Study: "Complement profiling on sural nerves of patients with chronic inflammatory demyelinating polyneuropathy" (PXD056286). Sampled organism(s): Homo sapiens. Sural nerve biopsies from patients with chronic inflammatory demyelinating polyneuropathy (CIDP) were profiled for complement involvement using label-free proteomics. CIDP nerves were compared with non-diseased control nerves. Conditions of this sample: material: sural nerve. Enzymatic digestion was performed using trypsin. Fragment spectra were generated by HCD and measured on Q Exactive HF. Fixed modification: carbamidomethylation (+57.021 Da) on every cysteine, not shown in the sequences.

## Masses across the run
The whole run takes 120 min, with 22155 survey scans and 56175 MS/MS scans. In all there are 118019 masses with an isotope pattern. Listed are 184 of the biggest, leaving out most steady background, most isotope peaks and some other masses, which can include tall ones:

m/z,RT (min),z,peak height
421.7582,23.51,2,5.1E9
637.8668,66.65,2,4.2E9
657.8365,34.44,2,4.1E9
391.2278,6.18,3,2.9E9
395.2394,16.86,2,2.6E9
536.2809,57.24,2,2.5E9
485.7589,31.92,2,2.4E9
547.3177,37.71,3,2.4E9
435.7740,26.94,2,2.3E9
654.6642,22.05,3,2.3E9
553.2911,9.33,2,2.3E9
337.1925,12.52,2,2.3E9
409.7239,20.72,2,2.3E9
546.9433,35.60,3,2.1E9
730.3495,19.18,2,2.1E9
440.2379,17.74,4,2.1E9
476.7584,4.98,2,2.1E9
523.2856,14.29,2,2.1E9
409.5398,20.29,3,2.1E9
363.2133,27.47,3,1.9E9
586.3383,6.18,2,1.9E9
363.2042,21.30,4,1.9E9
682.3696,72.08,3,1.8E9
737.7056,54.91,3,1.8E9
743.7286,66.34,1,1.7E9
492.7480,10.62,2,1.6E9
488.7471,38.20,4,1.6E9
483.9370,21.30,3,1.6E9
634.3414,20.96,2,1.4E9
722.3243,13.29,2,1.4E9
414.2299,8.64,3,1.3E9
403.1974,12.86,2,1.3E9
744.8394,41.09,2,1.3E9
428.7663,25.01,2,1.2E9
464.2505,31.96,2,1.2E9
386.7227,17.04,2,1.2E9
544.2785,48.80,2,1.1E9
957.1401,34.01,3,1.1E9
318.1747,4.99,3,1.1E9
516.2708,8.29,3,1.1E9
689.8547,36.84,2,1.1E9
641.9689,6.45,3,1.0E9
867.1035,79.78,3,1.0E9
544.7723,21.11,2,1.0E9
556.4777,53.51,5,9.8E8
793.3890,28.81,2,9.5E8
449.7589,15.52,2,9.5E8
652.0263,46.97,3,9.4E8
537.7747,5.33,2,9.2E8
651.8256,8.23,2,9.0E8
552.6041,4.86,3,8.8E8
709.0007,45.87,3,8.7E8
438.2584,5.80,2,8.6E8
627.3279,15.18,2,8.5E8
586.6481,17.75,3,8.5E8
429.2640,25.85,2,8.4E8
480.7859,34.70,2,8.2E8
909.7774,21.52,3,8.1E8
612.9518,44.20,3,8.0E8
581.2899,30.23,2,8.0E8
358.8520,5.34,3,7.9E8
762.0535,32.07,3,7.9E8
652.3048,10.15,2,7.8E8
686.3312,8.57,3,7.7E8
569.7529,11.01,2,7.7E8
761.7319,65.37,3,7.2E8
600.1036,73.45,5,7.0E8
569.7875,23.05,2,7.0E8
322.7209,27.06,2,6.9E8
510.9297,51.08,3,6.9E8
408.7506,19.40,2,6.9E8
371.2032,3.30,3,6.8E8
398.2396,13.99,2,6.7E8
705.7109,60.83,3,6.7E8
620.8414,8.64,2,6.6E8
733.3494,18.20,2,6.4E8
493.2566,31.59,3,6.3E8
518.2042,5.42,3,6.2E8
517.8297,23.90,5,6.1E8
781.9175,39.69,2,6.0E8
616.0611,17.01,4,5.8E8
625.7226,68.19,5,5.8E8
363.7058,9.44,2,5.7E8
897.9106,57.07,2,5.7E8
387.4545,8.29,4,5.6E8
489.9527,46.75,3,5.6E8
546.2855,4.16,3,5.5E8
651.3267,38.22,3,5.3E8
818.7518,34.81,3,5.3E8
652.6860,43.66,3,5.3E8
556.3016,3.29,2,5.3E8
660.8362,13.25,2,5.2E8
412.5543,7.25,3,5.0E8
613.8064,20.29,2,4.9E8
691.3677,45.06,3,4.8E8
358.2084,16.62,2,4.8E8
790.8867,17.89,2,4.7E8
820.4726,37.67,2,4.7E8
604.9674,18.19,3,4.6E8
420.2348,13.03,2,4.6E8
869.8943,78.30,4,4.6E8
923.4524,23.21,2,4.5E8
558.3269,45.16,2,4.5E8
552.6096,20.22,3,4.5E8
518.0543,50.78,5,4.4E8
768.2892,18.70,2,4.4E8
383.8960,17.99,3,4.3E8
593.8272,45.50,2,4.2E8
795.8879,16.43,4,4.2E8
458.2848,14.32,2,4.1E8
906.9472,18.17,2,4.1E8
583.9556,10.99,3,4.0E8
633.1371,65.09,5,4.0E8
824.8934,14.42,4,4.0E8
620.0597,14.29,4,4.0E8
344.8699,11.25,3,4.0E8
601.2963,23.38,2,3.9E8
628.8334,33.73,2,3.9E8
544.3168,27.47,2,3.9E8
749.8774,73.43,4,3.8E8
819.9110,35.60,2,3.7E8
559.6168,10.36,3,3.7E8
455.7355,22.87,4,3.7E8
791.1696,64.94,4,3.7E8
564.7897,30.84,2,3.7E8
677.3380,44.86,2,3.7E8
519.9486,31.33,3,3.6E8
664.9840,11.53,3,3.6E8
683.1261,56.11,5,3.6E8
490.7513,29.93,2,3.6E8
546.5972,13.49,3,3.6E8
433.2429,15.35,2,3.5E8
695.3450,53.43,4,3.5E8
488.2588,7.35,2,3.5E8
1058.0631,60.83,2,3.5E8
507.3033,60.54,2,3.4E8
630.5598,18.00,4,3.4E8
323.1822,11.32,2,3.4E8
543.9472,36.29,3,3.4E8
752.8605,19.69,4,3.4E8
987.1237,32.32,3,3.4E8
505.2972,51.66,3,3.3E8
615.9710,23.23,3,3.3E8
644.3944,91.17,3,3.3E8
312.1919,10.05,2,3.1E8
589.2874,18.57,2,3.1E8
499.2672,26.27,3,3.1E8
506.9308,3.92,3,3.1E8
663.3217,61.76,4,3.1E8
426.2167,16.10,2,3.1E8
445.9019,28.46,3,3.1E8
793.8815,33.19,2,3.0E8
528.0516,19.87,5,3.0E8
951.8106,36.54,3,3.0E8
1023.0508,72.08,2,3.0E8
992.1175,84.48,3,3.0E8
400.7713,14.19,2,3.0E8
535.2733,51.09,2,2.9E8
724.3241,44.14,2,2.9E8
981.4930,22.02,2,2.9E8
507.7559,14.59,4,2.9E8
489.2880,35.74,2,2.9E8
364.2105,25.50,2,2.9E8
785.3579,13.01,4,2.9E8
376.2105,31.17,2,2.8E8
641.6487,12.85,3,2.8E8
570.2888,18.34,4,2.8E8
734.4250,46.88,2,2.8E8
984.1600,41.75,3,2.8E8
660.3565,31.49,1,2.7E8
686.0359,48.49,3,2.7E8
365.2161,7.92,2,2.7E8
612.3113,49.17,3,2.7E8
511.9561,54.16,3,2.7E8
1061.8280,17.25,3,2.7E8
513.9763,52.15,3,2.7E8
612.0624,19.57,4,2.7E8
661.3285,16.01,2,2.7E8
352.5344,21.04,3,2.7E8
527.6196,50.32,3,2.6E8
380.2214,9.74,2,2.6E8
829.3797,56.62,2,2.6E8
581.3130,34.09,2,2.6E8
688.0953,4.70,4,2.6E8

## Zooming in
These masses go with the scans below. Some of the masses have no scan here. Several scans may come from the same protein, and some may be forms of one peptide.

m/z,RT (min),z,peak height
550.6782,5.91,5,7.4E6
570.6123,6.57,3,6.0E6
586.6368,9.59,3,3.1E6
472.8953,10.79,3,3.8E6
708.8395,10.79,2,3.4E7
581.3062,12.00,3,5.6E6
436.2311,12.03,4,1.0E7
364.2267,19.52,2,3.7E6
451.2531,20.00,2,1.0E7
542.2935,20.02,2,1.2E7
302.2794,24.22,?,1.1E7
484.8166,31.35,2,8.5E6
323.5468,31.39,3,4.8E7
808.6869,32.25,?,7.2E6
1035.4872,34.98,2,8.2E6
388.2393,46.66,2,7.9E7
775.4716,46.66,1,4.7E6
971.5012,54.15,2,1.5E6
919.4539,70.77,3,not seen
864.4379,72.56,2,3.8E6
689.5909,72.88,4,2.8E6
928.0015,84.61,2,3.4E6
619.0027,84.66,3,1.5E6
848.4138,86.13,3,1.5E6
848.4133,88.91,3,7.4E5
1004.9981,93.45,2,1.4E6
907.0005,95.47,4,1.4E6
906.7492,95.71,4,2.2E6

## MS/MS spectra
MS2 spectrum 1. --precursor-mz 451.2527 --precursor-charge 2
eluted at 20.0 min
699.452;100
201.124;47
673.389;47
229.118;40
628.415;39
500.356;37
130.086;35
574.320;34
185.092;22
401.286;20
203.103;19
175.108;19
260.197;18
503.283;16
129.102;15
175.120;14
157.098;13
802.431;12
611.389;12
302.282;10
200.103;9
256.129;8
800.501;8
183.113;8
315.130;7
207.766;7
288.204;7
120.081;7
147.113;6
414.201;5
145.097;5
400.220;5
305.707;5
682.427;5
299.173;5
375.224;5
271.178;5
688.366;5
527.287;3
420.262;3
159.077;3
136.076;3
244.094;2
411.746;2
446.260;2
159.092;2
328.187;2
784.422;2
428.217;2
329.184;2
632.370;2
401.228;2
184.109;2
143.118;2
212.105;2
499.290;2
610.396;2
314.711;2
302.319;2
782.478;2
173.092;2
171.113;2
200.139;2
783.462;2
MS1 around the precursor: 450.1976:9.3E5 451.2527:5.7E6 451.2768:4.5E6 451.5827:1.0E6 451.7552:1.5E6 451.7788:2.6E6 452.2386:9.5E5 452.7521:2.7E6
Putative IDs:
- VEVAGADLK | high, 99%
Protein: Periaxin (PRX, Q9BXM0)
Peak assignments: a2 at 201.124, y7 at 673.389, b2 at 229.118, y1-NH3 at 130.086, y6 at 574.320, y2 at 260.197, y5 at 503.283, y1-H2O at 129.102, y8 at 802.431, int AGA at 200.103, int AGAD at 315.130, y1 at 147.113, int VAGA at 299.173, y3 at 375.224, b6 at 527.287, int GAD at 244.094, y4 at 446.260, b3 at 328.187, y8-H2O at 784.422, a6 at 499.290
Likely interfering peptide: TTAQVLIR (2+), giving y1 at 175.120, b2 at 203.103, y2 at 288.204, y3 at 401.286, y4 at 500.356, y5 at 628.415, y6 at 699.452, y7 at 800.501

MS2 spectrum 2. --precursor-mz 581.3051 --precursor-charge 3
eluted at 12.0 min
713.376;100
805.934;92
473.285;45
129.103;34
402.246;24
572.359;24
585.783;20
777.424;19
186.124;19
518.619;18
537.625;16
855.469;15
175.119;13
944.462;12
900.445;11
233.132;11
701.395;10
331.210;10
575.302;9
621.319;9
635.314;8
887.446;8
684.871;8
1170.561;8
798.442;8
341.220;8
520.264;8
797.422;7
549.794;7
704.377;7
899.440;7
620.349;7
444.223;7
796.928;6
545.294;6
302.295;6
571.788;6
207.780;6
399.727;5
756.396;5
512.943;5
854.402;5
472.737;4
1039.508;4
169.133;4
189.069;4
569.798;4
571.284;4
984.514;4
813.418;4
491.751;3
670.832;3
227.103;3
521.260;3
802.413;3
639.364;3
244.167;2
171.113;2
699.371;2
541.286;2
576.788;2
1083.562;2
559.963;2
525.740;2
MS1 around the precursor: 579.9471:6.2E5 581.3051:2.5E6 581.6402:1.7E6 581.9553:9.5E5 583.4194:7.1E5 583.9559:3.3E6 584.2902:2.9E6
Putative IDs:
- MGKGERVEGPEVAAGVR | high, 99%
Protein: Periaxin (PRX, Q9BXM0)
Peak assignments: y14 2+ at 713.376, y16 2+ at 805.934, y5 at 473.285, y4 at 402.246, y6 at 572.359, b11 2+ at 585.783, y15 2+ at 777.424, int GK at 186.124, y15 3+ at 518.619, y16 3+ at 537.625, y9 at 855.469, y1 at 175.119, b9 at 944.462, y7 at 701.395, y3 at 331.210, p-H2O 3+ at 575.302, b12 2+ at 635.314, b8 at 887.446, y13 2+ at 684.871, b11 at 1170.561, y8 at 798.442, y16-NH3 2+ at 797.422, y14-H2O 2+ at 704.377, y12 2+ at 620.349, b8 2+ at 444.223, y16-H2O 2+ at 796.928, y8 2+ at 399.727, b9 2+ at 472.737, b2 at 189.069, y10 at 984.514, b13 2+ at 670.832, int PE at 227.103, b10 2+ at 521.260, int VA at 171.113

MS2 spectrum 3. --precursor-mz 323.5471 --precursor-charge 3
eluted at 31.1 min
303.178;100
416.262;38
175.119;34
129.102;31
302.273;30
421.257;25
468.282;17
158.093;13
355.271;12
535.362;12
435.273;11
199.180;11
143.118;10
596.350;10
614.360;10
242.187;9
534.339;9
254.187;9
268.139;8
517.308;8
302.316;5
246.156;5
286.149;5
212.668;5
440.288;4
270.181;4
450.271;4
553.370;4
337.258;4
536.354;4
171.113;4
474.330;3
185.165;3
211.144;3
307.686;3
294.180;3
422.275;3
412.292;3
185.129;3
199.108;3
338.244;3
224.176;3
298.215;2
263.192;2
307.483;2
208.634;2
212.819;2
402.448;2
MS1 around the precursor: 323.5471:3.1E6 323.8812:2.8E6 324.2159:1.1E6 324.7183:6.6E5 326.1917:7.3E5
Putative IDs:
- LKLPTLGAR | fairly high, 95%
Protein: Periaxin (PRX, Q9BXM0)
Peak assignments: y3 at 303.178, y4 at 416.262, y1 at 175.119, y1-NH3 at 158.093, b3 at 355.271, b5-H2O at 535.362, int LG-CO at 143.118, y6-H2O at 596.350, y6 at 614.360, b2 at 242.187, y5 at 517.308, y2 at 246.156, y3-NH3 at 286.149, int KLPT at 440.288, b5 at 553.370, b3-H2O at 337.258, int LG at 171.113, int LP at 211.144, y6 2+ at 307.686, int PT at 199.108, b3-NH3 at 338.244, b2-H2O at 224.176, y4 2+ at 208.634

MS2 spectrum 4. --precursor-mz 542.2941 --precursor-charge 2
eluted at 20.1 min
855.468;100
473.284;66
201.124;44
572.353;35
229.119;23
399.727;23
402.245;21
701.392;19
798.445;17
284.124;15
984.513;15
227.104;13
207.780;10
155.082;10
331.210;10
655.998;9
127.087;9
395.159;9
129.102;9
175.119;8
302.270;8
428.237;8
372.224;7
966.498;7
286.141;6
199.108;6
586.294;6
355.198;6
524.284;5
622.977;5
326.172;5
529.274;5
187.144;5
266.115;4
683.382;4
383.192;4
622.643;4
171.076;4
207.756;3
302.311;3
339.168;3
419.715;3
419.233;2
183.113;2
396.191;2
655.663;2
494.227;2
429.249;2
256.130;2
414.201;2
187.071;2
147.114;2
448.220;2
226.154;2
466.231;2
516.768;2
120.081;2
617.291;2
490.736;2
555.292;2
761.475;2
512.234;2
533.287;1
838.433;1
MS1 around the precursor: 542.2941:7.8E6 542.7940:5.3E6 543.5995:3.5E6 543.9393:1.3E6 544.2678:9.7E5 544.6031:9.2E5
Relative to scan 2, this peptide measures about 658.32 Da lighter. Shared peaks include that scan's y4, y5, y6, y7, y8, y8 2+, y9 and y10. Moved by the same mass: scan 2's b8 to 229.119 (b2 here), b9 to 286.141 (b3 here), b11 to 512.234 (b5 here).
Putative IDs:
- VEGPEVAAGVR | high, 99%
Protein: Periaxin (PRX, Q9BXM0)
Peak assignments: y9 at 855.468, y5 at 473.284, a2 at 201.124, y6 at 572.353, b2 at 229.119, y8 2+ at 399.727, y4 at 402.245, y7 at 701.392, y8 at 798.445, int EGP at 284.124, y10 at 984.513, int PE at 227.104, int GP at 155.082, y3 at 331.210, int GP-CO at 127.087, y1 at 175.119, y9 2+ at 428.237, y10-H2O at 966.498, b3 at 286.141, int PE-CO at 199.108, a4 at 355.198, int PEV at 326.172, int EGP-H2O at 266.115, y7-H2O at 683.382, b4 at 383.192, y9-H2O 2+ at 419.233, b5-H2O at 494.227, int EG at 187.071, b5 at 512.234, p-H2O 2+ at 533.287, y9-NH3 at 838.433

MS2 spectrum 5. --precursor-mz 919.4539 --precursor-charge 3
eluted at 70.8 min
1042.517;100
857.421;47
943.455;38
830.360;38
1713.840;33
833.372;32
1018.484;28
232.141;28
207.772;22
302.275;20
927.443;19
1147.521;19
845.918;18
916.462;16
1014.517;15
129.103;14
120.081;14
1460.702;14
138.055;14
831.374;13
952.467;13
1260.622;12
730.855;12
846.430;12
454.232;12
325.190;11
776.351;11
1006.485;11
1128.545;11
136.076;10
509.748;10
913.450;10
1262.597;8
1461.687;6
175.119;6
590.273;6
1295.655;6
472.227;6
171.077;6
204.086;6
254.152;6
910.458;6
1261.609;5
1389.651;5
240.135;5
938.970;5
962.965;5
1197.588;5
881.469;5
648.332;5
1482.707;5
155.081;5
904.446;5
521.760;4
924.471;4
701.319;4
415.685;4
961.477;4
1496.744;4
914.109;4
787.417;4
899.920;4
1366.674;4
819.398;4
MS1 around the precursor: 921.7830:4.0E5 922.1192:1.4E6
Putative IDs:
- GRDTEAAELVPGVAELEGKGWGWDGR at M+1 | high, 99%
Protein: Periaxin (PRX, Q9BXM0)
Peak assignments: b10 at 1042.517, y16 2+ at 857.421, b9 at 943.455, b8 at 830.360, y16 at 1713.840, y7 at 833.372, y9 at 1018.484, y2 at 232.141, y10 at 1147.521, a10 at 1014.517, y13 at 1460.702, y11 at 1260.622, y13 2+ at 730.855, int PGVAE at 454.232, int PGVA at 325.190, y6 at 776.351, y9 2+ at 509.748, p-NH3 3+ at 913.450, b24 2+ at 1262.597, y1 at 175.119, y5 at 590.273, b13 at 1295.655, b9 2+ at 472.227, int VPG at 254.152, y12 at 1389.651, b13 2+ at 648.332, int PG at 155.081, b10 2+ at 521.760, b7 at 701.319, b8 2+ at 415.685, y8 at 961.477, b14 at 1366.674

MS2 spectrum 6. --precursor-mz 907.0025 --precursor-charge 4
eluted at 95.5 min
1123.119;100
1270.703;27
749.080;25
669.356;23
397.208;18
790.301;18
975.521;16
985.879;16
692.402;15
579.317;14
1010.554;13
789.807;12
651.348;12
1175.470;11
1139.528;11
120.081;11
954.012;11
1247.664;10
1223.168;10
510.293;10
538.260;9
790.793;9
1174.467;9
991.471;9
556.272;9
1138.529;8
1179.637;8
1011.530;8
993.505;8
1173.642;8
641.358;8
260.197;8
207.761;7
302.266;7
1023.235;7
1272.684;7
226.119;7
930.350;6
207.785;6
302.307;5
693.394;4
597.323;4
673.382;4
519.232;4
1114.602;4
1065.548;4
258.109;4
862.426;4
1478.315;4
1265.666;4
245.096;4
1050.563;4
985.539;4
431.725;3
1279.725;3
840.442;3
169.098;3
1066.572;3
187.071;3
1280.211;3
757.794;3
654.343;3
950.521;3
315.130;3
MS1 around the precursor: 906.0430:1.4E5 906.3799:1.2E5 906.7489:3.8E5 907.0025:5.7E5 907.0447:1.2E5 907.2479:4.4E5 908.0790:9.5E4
Putative IDs:
- GAGEAGLLPALDLSIPQLSLDAHLPSGKVEVAGADLK at M+2 | fairly high, 90%
Protein: Periaxin (PRX, Q9BXM0)
Peak assignments: y22 2+ at 1123.119, y13 at 1270.703, y22 3+ at 749.080, b8 at 669.356, int PALD at 397.208, y29 3+ iso1 at 985.879, y14 2+ at 692.402, y20 2+ at 1010.554, b8-H2O at 651.348, y19 2+ at 954.012, b14-H2O at 1247.664, y24 2+ at 1223.168, int PALDL at 510.293, b7-H2O at 538.260, b7 at 556.272, y23 2+ at 1179.637, y12 at 1173.642, a8 at 641.358, y2 at 260.197, y30 3+ at 1023.235, int PQ at 226.119, int PALDLS at 597.323, y7 at 673.382, y22-NH3 2+ at 1114.602, b12 at 1065.548, int AGE at 258.109, b14 at 1265.666, y29 3+ at 985.539, y25 2+ at 1279.725, int PA at 169.098, int GE at 187.071, int PQLSLD at 654.343, b11 at 950.521, b4 at 315.130

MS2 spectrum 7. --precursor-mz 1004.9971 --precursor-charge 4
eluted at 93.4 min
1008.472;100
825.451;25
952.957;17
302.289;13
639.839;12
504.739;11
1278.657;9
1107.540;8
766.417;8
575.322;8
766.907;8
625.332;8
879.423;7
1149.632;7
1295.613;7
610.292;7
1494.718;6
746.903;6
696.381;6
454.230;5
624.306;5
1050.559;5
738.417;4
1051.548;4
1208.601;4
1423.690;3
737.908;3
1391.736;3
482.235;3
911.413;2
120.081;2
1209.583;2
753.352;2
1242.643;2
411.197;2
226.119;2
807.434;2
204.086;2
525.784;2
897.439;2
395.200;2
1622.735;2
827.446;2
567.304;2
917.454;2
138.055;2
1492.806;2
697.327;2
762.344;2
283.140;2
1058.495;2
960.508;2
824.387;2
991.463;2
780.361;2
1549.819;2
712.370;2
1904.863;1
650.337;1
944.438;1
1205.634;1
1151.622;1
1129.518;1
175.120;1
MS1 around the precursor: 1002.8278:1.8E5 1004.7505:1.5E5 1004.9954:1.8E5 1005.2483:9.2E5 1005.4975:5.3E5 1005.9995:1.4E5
Putative IDs:
- M[Oxidation]PPLGISLPQVELTGFGEAGTPGQQAQSTVPSAEGTAGYR at M+1 | medium, 70%
- MPP[Oxidation]LGISLPQVELTGFGEAGTPGQQAQSTVPSAEGTAGYR at M+1 | very low, 15%
- MP[Oxidation]PLGISLPQVELTGFGEAGTPGQQAQSTVPSAEGTAGYR at M+1 | very low, 15%
Protein: Periaxin (PRX, Q9BXM0)
Peak assignments under the best match: y10 at 1008.472, b8 at 825.451, y19 2+ at 952.957, y10 2+ at 504.739, b12 at 1278.657, y11 at 1107.540, b6 at 625.332, b11 at 1149.632, y13 at 1295.613, int PGQQAQ at 610.292, y15 at 1494.718, int PQVE at 454.230, y6 at 624.306, b10 at 1050.559, y12 at 1208.601, y14 at 1423.690, b13 at 1391.736, int PGQQA at 482.235, y9 at 911.413, imm(F) at 120.081, y7 at 753.352, int PGQQ at 411.197, int PQ at 226.119, b8-H2O at 807.434, y3 at 395.200, b14 at 1492.806, int PGQ at 283.140, y22-H2O 2+ at 1058.495, y8 at 824.387, y10-NH3 at 991.463, b15 at 1549.819, b7 at 712.370, y19-NH3 2+ at 944.438, y1 at 175.120

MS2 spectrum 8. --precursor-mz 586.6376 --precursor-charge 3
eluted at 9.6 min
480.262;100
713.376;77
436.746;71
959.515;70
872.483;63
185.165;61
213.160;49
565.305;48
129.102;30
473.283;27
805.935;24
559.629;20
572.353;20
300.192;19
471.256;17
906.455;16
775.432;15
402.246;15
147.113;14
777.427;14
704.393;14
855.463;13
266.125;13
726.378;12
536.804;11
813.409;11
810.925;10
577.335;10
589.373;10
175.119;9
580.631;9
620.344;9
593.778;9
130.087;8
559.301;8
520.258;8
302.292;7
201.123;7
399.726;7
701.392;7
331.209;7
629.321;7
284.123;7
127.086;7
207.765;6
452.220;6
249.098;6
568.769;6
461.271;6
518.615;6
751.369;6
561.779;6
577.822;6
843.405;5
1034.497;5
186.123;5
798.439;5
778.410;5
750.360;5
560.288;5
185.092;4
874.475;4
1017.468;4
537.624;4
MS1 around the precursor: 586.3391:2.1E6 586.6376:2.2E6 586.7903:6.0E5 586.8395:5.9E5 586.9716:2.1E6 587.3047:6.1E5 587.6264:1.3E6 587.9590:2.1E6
Compared with scan 2, this peptide measures about 16.00 Da heavier. The peaks in common include that scan's y8 2+, y9, y12 2+, y14 2+, y15 2+, y15 3+, y16 2+ and y16 3+. Moved by the same mass, divided by the ion's charge: that scan's b8 2+ to 452.220, b11 2+ to 593.778.
Putative IDs:
- M[Oxidation]GKGERVEGPEVAAGVR | high, 99%
Protein: Periaxin (PRX, Q9BXM0)
Peak assignments: y14 2+ at 713.376, p-CH4SO 3+ at 565.305, y5 at 473.283, y16 2+ at 805.935, y6 at 572.353, y4 at 402.246, y15 2+ at 777.427, y9 at 855.463, y1 at 175.119, p-H2O 3+ at 580.631, y12 2+ at 620.344, b11 2+ at 593.778, b10-H2O 2+ at 520.258, y8 2+ at 399.726, y7 at 701.392, y3 at 331.209, int EGP at 284.123, b8 2+ at 452.220, y15 3+ at 518.615, y8 at 798.439, y16 3+ at 537.624
Likely interfering peptide: VLSPADKTNVK (2+), giving y1 at 147.113, b2 at 213.160, b3 at 300.192, y4 at 461.271, y6 at 704.393, y7 at 775.432, y8 at 872.483, y9 at 959.515

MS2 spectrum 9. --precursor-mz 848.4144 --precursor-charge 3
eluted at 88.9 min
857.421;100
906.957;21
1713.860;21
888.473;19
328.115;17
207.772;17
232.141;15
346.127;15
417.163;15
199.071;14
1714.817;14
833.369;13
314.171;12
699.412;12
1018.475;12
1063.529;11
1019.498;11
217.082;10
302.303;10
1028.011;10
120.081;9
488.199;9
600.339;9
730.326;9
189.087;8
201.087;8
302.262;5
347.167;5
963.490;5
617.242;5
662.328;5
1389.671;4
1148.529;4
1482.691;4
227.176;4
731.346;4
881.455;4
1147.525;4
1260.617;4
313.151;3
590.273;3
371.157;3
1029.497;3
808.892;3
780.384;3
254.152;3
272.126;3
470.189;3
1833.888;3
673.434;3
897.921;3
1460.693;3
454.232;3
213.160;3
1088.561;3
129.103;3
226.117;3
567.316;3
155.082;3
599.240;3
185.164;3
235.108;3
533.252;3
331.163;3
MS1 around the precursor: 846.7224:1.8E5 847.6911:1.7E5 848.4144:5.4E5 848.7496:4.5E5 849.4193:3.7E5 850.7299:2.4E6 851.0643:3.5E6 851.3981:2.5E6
Putative IDs:
- DTEAAELVPGVAELEGKGWGWDGR at M+1 | high, 99%
Protein: Periaxin (PRX, Q9BXM0)
Peak assignments: y16 2+ at 857.421, y17 2+ at 906.957, y16 at 1713.860, b3-H2O at 328.115, y2 at 232.141, b3 at 346.127, b4 at 417.163, b2-H2O at 199.071, y7 at 833.369, int AEL at 314.171, y9 at 1018.475, y20 2+ at 1063.529, y19-NH3 2+ at 1019.498, b2 at 217.082, y19 2+ at 1028.011, b5 at 488.199, b7 at 730.326, a2 at 189.087, int EA at 201.087, y3 at 347.167, y18 2+ at 963.490, b6 at 617.242, y12 at 1389.671, y10 iso1 at 1148.529, y10 at 1147.525, y11 at 1260.617, y5 at 590.273, y15 2+ at 808.892, y14 2+ at 780.384, int VPG at 254.152, int EAA at 272.126, b5-H2O at 470.189, y13 at 1460.693, int PGVAE at 454.232, int LV at 213.160, int PGVAEL at 567.316, int PG at 155.082, b6-H2O at 599.240, int LV-CO at 185.164, y4 at 533.252

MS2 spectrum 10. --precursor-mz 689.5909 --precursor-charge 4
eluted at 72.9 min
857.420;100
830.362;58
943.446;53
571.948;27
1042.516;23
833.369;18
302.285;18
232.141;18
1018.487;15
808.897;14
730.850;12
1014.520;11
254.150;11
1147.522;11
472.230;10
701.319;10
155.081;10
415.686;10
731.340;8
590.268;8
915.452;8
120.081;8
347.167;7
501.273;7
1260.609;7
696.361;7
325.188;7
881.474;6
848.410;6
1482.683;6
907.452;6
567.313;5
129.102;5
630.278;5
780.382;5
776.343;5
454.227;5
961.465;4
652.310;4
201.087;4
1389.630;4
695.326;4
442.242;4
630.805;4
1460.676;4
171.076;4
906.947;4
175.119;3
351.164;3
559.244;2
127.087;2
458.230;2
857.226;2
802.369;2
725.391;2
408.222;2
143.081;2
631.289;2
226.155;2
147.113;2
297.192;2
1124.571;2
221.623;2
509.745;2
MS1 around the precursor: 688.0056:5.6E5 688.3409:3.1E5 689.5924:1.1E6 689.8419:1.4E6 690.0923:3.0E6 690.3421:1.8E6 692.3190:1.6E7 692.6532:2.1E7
Putative IDs:
- GRDTEAAELVPGVAELEGKGWGWDGR | high, 99%
Protein: Periaxin (PRX, Q9BXM0)
Peak assignments: y16 2+ at 857.420, b8 at 830.362, b9 at 943.446, y16 3+ at 571.948, b10 at 1042.516, y7 at 833.369, y2 at 232.141, y9 at 1018.487, y15 2+ at 808.897, y13 2+ at 730.850, a10 at 1014.520, int VPG at 254.150, y10 at 1147.522, b9 2+ at 472.230, b7 at 701.319, int PG at 155.081, b8 2+ at 415.686, y5 at 590.268, a9 at 915.452, y3 at 347.167, y11 at 1260.609, int PGVA at 325.188, y16-H2O 2+ at 848.410, y17 2+ iso1 at 907.452, int PGVAEL at 567.313, b6 at 630.278, y14 2+ at 780.382, y6 at 776.343, int PGVAE at 454.227, y8 at 961.465, int EA at 201.087, y12 at 1389.630, y12 2+ at 695.326, y11 2+ at 630.805, y13 at 1460.676, y17 2+ at 906.947, y1 at 175.119, b7 2+ at 351.164, b5 at 559.244, int PG-CO at 127.087, a8 at 802.369, int AA at 143.081, y9 2+ at 509.745

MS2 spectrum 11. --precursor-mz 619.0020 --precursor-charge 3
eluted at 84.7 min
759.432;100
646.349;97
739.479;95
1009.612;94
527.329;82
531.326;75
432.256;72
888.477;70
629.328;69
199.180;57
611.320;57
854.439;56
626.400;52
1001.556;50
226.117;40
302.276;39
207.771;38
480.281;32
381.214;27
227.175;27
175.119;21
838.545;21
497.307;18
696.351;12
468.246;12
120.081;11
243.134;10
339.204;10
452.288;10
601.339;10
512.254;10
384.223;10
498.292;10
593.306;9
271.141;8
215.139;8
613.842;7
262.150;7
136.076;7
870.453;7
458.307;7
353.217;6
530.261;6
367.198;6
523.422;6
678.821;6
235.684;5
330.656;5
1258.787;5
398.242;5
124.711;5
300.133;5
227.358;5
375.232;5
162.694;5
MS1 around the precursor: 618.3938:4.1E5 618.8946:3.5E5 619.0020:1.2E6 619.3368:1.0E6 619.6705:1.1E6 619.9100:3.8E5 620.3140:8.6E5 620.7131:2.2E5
Putative IDs:
- MPTVTVPQLELDVGLSR | high, 99%
Protein: Periaxin (PRX, Q9BXM0)
Peak assignments: y7 at 759.432, y6 at 646.349, y5 at 531.326, y4 at 432.256, y8 at 888.477, b6 at 629.328, b6-H2O at 611.320, b8 at 854.439, y9 at 1001.556, int PQ at 226.117, y1 at 175.119, int PQLELD at 696.351, int PQLE at 468.246, int LE at 243.134, int PQL at 339.204, a6 at 601.339, b5-H2O at 512.254, int PTVTV at 498.292, int LE-CO at 215.139, y11 2+ at 613.842, y2 at 262.150, y8-H2O at 870.453, b5 at 530.261, y3 at 375.232

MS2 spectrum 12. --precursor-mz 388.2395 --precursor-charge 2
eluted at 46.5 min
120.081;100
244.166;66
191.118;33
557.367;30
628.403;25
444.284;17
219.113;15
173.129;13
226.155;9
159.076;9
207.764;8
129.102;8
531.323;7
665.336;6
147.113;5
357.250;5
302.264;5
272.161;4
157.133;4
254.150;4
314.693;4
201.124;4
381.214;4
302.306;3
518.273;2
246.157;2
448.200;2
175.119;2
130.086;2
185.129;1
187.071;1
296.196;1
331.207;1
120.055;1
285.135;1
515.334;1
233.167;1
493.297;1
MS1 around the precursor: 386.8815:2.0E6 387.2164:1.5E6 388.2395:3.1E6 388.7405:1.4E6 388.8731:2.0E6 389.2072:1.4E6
Putative IDs:
- FAISLPK | high, 99%
Protein: Periaxin (PRX, Q9BXM0)
Peak assignments: imm(F) at 120.081, y2 at 244.166, a2 at 191.118, y5 at 557.367, y6 at 628.403, y4 at 444.284, b2 at 219.113, int IS-CO at 173.129, y2-H2O at 226.155, y1-H2O at 129.102, y1 at 147.113, y3 at 357.250, int AIS at 272.161, int AI-CO at 157.133, int AIS-H2O at 254.150, int IS at 201.124, y1-NH3 at 130.086, int AI at 185.129

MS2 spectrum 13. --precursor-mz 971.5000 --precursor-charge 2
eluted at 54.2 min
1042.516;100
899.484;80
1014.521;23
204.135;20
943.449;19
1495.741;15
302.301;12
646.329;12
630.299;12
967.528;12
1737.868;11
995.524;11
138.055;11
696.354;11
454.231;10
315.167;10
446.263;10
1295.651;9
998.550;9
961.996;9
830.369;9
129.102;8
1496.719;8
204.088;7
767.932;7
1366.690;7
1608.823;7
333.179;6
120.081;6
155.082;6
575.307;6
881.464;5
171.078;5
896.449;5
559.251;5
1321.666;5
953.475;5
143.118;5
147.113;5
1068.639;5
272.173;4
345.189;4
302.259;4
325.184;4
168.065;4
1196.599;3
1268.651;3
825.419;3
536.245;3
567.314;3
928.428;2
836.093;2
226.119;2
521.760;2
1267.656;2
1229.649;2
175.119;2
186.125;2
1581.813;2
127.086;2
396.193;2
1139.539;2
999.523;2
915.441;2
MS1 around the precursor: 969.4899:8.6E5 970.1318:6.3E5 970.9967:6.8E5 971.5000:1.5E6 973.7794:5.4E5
Putative IDs:
- GRDTEAAELVPGVAELEGK at M+1 | high, 99%
Protein: Periaxin (PRX, Q9BXM0)
Peak assignments: b10 at 1042.516, y9 at 899.484, a10 at 1014.521, y2 at 204.135, b9 at 943.449, b15 at 1495.741, b17 at 1737.868, int PGVAE at 454.231, y3-H2O at 315.167, y4 at 446.263, b13 at 1295.651, y10 at 998.550, p-H2O 2+ at 961.996, b8 at 830.369, y1-H2O at 129.102, b14 at 1366.690, b16 at 1608.823, y3 at 333.179, int PG at 155.082, y5 at 575.307, y9-H2O at 881.464, b5 at 559.251, y1 at 147.113, b12 at 1196.599, int PGVAEL at 567.314, b10 2+ at 521.760, y2-H2O at 186.125, int PG-CO at 127.086

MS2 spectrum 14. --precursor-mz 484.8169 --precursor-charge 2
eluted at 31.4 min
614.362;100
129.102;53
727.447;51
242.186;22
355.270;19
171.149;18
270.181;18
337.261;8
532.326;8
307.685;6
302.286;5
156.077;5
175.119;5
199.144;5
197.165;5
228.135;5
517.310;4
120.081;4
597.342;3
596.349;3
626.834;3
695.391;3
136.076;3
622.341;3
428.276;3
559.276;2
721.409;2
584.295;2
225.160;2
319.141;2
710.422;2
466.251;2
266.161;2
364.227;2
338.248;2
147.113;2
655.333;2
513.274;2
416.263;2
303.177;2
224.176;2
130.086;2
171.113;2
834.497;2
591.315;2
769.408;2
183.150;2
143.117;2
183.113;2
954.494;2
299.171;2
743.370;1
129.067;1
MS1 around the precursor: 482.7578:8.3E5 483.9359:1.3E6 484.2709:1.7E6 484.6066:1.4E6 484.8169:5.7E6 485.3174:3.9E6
Same neutral mass as scan 3, in a different charge state and at about the same time. Shared peaks include scan 3's b2, b3, y1, y3, y4, y5, y6 and y6 2+.
Putative IDs:
- LKLPTLGAR | high, 99%
Protein: Periaxin (PRX, Q9BXM0)
Peak assignments: y6 at 614.362, y7 at 727.447, b2 at 242.186, b3 at 355.270, b3-H2O at 337.261, y6 2+ at 307.685, y1 at 175.119, y5 at 517.310, y6-NH3 at 597.342, y6-H2O at 596.349, y8 2+ at 428.276, b2-NH3 at 225.160, y7-NH3 at 710.422, y7 2+ at 364.227, y4 at 416.263, y3 at 303.177, b2-H2O at 224.176, int LG at 171.113, int LG-CO at 143.117, y6-NH3 2+ at 299.171, int GA at 129.067

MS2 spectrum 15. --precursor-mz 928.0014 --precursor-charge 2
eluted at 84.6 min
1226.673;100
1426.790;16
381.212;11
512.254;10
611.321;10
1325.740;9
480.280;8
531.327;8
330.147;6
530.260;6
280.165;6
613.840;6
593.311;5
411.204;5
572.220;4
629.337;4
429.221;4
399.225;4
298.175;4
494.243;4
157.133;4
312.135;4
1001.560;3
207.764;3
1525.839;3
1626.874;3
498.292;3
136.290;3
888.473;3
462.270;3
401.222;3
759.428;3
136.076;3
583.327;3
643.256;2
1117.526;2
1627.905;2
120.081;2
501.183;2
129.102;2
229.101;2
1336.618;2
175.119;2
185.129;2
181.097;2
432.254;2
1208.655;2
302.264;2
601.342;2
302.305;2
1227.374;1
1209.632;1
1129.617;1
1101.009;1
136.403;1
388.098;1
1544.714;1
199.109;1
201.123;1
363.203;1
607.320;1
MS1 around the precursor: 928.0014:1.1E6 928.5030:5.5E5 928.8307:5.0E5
The same neutral mass as scan 11, in a different charge state and at about the same time. Shared peaks include scan 11's b6, y1, y4, y5, y7, y8, y9 and y11 2+.
Putative IDs:
- MPTVTVPQLELDVGLSR | high, 99%
Protein: Periaxin (PRX, Q9BXM0)
Peak assignments: y11 at 1226.673, y13 at 1426.790, b5-H2O at 512.254, b6-H2O at 611.321, y12 at 1325.740, y5 at 531.327, b3 at 330.147, b5 at 530.260, int PTV-H2O at 280.165, y11 2+ at 613.840, b4-H2O at 411.204, b6 at 629.337, b4 at 429.221, int PTVT at 399.225, int PTV at 298.175, b3-H2O at 312.135, y9 at 1001.560, y14 at 1525.839, y15 at 1626.874, int PTVTV at 498.292, y8 at 888.473, a4 at 401.222, y7 at 759.428, b2 at 229.101, y1 at 175.119, int PT-H2O at 181.097, y4 at 432.254, y11-H2O at 1208.655, b11 at 1209.632, y10 at 1129.617, int PT at 199.109, int TV at 201.123

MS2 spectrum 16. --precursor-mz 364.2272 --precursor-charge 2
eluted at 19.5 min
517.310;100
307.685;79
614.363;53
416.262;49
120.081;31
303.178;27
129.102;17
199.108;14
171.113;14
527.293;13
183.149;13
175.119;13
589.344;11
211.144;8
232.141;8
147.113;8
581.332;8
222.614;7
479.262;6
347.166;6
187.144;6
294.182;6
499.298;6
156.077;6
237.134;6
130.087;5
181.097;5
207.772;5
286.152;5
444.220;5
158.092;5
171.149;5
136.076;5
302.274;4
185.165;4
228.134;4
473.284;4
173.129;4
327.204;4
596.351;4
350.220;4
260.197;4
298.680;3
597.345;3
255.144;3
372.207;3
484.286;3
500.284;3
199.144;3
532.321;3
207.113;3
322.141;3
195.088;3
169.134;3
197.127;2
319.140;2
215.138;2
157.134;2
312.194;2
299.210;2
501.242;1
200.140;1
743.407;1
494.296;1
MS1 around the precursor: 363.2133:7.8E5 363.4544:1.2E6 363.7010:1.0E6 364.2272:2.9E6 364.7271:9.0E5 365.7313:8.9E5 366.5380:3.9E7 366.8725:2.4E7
Compared with scan 14, the neutral mass is about 241.18 Da lighter. Recurring here: that scan's y1, y3, y4, y5, y6 and y6 2+.
Putative IDs:
- LPTLGAR | high, 99%
Protein: Periaxin (PRX, Q9BXM0)
Peak assignments: y5 at 517.310, y6 2+ at 307.685, y6 at 614.363, y4 at 416.262, y3 at 303.178, int PT at 199.108, int LG at 171.113, a2 at 183.149, y1 at 175.119, b2 at 211.144, int TL-CO at 187.144, b3-H2O at 294.182, y5-H2O at 499.298, int PT-H2O at 181.097, y3-NH3 at 286.152, y1-NH3 at 158.092, y6-H2O at 596.351, y6-H2O 2+ at 298.680, y5-NH3 at 500.284, int TL-H2O at 197.127, int TL at 215.138, b3 at 312.194

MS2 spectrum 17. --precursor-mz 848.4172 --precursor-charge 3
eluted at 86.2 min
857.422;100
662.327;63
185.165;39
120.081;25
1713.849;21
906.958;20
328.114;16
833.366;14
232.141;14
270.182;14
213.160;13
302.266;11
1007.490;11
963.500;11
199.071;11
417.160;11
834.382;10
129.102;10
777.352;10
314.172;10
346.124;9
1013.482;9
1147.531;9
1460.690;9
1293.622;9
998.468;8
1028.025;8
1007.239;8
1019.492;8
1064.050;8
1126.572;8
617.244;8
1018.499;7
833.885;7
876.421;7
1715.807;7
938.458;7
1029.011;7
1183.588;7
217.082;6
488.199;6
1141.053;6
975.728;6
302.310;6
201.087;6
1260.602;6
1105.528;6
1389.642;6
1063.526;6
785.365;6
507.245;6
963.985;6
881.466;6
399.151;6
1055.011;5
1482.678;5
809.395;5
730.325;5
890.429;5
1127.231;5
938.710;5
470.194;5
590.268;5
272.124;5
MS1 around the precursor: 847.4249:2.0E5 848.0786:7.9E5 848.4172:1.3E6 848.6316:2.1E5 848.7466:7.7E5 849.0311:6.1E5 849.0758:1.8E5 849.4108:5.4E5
Putative IDs:
- DTEAAELVPGVAELEGKGWGWDGR at M+1 | high, 99%
Protein: Periaxin (PRX, Q9BXM0)
Peak assignments: y16 2+ at 857.422, int LV-CO at 185.165, y16 at 1713.849, y17 2+ at 906.958, b3-H2O at 328.114, y7 at 833.366, y2 at 232.141, int LV at 213.160, y18 2+ at 963.500, b2-H2O at 199.071, b4 at 417.160, int AEL at 314.172, b3 at 346.124, y10 at 1147.531, y13 at 1460.690, y19 2+ at 1028.025, y19-NH3 2+ at 1019.492, b6 at 617.244, y9 at 1018.499, b2 at 217.082, b5 at 488.199, int EA at 201.087, y11 at 1260.602, y12 at 1389.642, y20 2+ at 1063.526, b4-H2O at 399.151, y20-NH3 2+ at 1055.011, b7 at 730.325, b5-H2O at 470.194, y5 at 590.268, int EAA at 272.124

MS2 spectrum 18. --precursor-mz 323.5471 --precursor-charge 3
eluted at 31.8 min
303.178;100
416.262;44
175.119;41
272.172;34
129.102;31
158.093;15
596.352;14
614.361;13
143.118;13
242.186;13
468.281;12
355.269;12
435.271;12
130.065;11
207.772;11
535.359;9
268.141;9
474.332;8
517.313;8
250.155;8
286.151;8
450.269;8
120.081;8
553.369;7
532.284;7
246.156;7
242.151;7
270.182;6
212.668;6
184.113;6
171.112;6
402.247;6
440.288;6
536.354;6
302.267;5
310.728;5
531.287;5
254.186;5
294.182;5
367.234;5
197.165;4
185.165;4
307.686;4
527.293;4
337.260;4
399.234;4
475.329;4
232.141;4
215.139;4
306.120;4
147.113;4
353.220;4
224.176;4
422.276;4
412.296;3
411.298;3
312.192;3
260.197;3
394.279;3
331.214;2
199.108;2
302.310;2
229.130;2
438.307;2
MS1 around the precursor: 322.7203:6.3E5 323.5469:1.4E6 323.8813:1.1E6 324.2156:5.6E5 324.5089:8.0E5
The same precursor as scan 3. The peaks in common include that scan's b5, y1, y2, y3, y4, y5, y6 and y6 2+.
Putative IDs:
- LKLPTLGAR | high, 98%
Protein: Periaxin (PRX, Q9BXM0)
Peak assignments: y3 at 303.178, y4 at 416.262, y1 at 175.119, y1-NH3 at 158.093, y6-H2O at 596.352, y6 at 614.361, int LG-CO at 143.118, b2 at 242.186, b3 at 355.269, b5-H2O at 535.359, y5 at 517.313, y5-H2O 2+ at 250.155, y3-NH3 at 286.151, b5 at 553.369, y2 at 246.156, int LGA at 242.151, int LG at 171.112, int KLPT at 440.288, int LPT-H2O at 294.182, y6 2+ at 307.686, b3-H2O at 337.260, y4-NH3 at 399.234, int TL at 215.139, b2-H2O at 224.176, int LPT at 312.192, int PT at 199.108, y2-NH3 at 229.130

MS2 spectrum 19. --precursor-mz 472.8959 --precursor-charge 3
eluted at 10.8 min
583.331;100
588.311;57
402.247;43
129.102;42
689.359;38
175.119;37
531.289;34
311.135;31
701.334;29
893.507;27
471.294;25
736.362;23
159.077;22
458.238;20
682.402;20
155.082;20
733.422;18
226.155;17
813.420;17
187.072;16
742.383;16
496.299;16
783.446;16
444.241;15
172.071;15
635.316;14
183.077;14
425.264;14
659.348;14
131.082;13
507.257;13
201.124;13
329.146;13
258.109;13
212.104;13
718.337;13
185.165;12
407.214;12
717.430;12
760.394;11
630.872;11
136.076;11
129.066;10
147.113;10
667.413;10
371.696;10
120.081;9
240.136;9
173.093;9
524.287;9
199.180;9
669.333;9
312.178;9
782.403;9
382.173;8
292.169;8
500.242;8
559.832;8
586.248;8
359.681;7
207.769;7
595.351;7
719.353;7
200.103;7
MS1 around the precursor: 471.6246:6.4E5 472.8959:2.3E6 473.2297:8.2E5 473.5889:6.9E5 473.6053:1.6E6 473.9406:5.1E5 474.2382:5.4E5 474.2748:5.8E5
Putative IDs:
- EAQAGEAATGEGGLR | high, 99%
Protein: Periaxin (PRX, Q9BXM0)
Peak assignments: y6 at 588.311, y4 at 402.247, y7 at 689.359, y1 at 175.119, y5 at 531.289, b3-H2O at 311.135, y9-H2O at 813.420, y8-H2O at 742.383, y14-H2O 2+ at 635.316, b2-H2O at 183.077, b3 at 329.146, int AGE at 258.109, y9-H2O 2+ at 407.214, y8 at 760.394, y8-H2O 2+ at 371.696, a2 at 173.093, b4-H2O at 382.173, y11-H2O 2+ at 500.242, b6 at 586.248
Likely interfering peptide: KGSSFQTVSALHR (3+), giving y2 at 312.178, y3 at 425.264, y4 at 496.299, b5 at 507.257, y5 at 583.331, y6 at 682.402, b7 at 736.362, y7 at 783.446

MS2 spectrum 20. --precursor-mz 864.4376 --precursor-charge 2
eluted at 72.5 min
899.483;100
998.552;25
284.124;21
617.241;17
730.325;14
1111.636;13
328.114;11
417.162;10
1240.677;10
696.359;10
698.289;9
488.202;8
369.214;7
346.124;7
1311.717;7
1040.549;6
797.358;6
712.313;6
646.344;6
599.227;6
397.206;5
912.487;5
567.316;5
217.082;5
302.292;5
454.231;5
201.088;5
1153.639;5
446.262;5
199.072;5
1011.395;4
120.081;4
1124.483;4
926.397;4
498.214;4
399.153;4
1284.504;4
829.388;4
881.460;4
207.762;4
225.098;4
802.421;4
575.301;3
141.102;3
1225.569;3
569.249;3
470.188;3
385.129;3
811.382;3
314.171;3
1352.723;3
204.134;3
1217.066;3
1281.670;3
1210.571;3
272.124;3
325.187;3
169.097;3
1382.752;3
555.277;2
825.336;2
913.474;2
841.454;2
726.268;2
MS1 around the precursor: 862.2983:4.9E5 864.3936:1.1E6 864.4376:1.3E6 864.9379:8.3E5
Putative IDs:
- DTEAAELVPGVAELEGK | high, 99%
Protein: Periaxin (PRX, Q9BXM0)
Peak assignments: y9 at 899.483, y10 at 998.552, b6 at 617.241, b7 at 730.325, y11 at 1111.636, b3-H2O at 328.114, b4 at 417.162, y12 at 1240.677, b5 at 488.202, b3 at 346.124, y13 at 1311.717, b7-H2O at 712.313, y6 at 646.344, b6-H2O at 599.227, int PGVAEL at 567.316, b2 at 217.082, int PGVAE at 454.231, int EA at 201.088, y4 at 446.262, b2-H2O at 199.072, b4-H2O at 399.153, b8 at 829.388, y5 at 575.301, b5-H2O at 470.188, b8-H2O at 811.382, int AEL at 314.171, y2 at 204.134, int EAA at 272.124, int PGVA at 325.187, y14 at 1382.752

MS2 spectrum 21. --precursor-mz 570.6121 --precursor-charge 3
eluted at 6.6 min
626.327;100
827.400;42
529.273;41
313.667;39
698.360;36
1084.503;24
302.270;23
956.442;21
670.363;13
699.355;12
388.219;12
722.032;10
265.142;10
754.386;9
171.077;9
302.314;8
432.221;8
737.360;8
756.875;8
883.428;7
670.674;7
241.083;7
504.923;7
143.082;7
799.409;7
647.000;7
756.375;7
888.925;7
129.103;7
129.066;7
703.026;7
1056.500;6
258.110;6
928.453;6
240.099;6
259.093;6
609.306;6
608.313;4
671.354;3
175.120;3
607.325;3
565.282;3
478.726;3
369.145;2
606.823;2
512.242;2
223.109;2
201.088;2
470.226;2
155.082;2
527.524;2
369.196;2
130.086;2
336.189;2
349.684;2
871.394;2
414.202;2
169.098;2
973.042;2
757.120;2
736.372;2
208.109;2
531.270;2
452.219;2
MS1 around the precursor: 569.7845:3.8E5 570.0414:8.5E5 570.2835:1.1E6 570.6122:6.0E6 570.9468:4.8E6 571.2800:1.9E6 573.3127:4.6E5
Putative IDs:
- ARVGGEGAEEQPPGAER | fairly high, 90%
Protein: Periaxin (PRX, Q9BXM0)
Peak assignments: y6 at 626.327, b9 at 827.400, y5 at 529.273, y6 2+ at 313.667, b8 at 698.360, b11 at 1084.503, b10 at 956.442, a8 at 670.363, y5 2+ at 265.142, y7 at 754.386, y4 at 432.221, y7-NH3 at 737.360, y8 at 883.428, int EE-H2O at 241.083, a9 at 799.409, int GA at 129.066, int EQ at 258.110, a10 at 928.453, int EQ-H2O at 240.099, int EE at 259.093, b7-H2O at 609.306, y6-H2O at 608.313, y1 at 175.120, b10 2+ at 478.726, y5-NH3 at 512.242, int AE at 201.088, int PG at 155.082, b8 2+ at 349.684, b9 2+ at 414.202, y7-H2O at 736.372

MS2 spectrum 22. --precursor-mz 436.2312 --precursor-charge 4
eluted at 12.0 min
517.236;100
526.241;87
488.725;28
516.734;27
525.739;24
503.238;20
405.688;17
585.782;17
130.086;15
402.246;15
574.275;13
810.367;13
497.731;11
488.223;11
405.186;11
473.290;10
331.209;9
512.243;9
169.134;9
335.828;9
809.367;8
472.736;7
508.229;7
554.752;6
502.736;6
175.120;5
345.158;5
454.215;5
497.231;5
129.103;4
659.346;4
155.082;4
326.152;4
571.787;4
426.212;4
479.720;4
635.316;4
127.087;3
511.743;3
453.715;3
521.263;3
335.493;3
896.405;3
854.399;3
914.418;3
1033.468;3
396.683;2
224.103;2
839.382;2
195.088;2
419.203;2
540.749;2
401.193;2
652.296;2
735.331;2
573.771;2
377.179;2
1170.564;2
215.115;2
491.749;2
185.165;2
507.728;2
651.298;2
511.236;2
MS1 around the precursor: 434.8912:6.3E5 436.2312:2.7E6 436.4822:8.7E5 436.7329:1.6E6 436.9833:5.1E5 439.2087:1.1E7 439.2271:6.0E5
The same neutral mass as scan 2, at another charge and at about the same time. The peaks in common include scan 2's b10 2+, b11, b11 2+, b12 2+, y1, y3, y4 and y5.
Putative IDs:
- MGKGERVEGPEVAAGVR | high, 99%
Protein: Periaxin (PRX, Q9BXM0)
Peak assignments: b5 at 503.238, b11 2+ at 585.782, y4 at 402.246, y5 at 473.290, y3 at 331.209, b9 2+ at 472.736, y1 at 175.120, b12 2+ at 635.316, b10 2+ at 521.263, b11 at 1170.564

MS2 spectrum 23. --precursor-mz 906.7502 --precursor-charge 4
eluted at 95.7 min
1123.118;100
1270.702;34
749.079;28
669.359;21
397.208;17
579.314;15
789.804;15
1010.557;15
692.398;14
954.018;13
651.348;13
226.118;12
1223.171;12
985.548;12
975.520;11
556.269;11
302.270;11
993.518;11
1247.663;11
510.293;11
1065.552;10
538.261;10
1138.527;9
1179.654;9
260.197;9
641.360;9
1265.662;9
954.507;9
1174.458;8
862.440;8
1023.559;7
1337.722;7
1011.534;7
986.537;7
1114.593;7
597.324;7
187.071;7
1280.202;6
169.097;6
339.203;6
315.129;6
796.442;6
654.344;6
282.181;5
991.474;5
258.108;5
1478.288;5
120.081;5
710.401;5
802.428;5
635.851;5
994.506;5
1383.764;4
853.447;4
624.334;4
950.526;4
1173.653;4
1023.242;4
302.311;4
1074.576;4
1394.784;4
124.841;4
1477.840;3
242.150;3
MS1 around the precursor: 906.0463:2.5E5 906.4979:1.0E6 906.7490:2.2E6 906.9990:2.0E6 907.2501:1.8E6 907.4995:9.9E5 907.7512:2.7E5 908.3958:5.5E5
Putative IDs:
- GAGEAGLLPALDLSIPQLSLDAHLPSGKVEVAGADLK at M+1 | fairly high, 90%
Protein: Periaxin (PRX, Q9BXM0)
Peak assignments: y22 2+ at 1123.118, y13 at 1270.702, y22 3+ at 749.079, b8 at 669.359, int PALD at 397.208, y20 2+ at 1010.557, y14 2+ at 692.398, y19 2+ at 954.018, b8-H2O at 651.348, int PQ at 226.118, y24 2+ at 1223.171, y29 3+ at 985.548, b7 at 556.269, b14-H2O at 1247.663, int PALDL at 510.293, b12 at 1065.552, b7-H2O at 538.261, y23 2+ at 1179.654, y2 at 260.197, a8 at 641.360, b14 at 1265.662, y22-NH3 2+ at 1114.593, int PALDLS at 597.324, int GE at 187.071, int PA at 169.097, int IPQ at 339.203, b4 at 315.129, y16 2+ at 796.442, int PQLSLD at 654.344, int LPA at 282.181, int AGE at 258.108, y8 at 802.428, y13 2+ at 635.851, y14 at 1383.764, b11 at 950.526, y12 at 1173.653, y30 3+ at 1023.242, y21 2+ at 1074.576, y29 2+ at 1477.840, int QL at 242.150

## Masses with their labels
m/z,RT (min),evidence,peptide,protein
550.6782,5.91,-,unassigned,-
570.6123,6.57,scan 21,ARVGGEGAEEQPPGAER,PRX
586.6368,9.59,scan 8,M[Oxidation]GKGERVEGPEVAAGVR,PRX
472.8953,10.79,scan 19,EAQAGEAATGEGGLR,PRX
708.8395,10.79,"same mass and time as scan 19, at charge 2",EAQAGEAATGEGGLR,PRX
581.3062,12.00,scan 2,MGKGERVEGPEVAAGVR,PRX
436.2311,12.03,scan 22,MGKGERVEGPEVAAGVR,PRX
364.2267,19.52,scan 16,LPTLGAR,PRX
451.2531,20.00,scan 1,VEVAGADLK,PRX
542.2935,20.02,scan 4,VEGPEVAAGVR,PRX
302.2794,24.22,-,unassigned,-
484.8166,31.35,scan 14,LKLPTLGAR,PRX
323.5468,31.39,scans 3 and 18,LKLPTLGAR,PRX
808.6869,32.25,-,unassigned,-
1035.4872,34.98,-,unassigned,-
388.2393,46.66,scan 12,FAISLPK,PRX
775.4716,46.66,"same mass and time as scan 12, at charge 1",FAISLPK,PRX
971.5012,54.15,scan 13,GRDTEAAELVPGVAELEGK at M+1,PRX
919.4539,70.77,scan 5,GRDTEAAELVPGVAELEGKGWGWDGR at M+1,PRX
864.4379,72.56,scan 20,DTEAAELVPGVAELEGK,PRX
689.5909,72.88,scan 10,GRDTEAAELVPGVAELEGKGWGWDGR,PRX
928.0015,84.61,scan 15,MPTVTVPQLELDVGLSR,PRX
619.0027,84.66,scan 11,MPTVTVPQLELDVGLSR,PRX
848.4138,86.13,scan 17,DTEAAELVPGVAELEGKGWGWDGR at M+1,PRX
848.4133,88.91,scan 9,DTEAAELVPGVAELEGKGWGWDGR at M+1,PRX
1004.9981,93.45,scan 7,M[Oxidation]PPLGISLPQVELTGFGEAGTPGQQAQSTVPSAEGTAGYR at M+1 (site uncertain),PRX
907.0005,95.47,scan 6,GAGEAGLLPALDLSIPQLSLDAHLPSGKVEVAGADLK at M+2,PRX
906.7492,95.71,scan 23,GAGEAGLLPALDLSIPQLSLDAHLPSGKVEVAGADLK at M+1,PRX

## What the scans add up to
- Scans 1, 2, 3, 4, 5, 6, 7, 8, 9, 10, 11, 12, 13, 14, 15, 16, 17, 18, 19, 20, 21, 22 and 23: 15 peptides of Periaxin (PRX, Q9BXM0). These scans cover residues 876-892, 962-968, 979-1015, 1030-1055, 1145-1184 and 1213-1270 of its 1461 residues.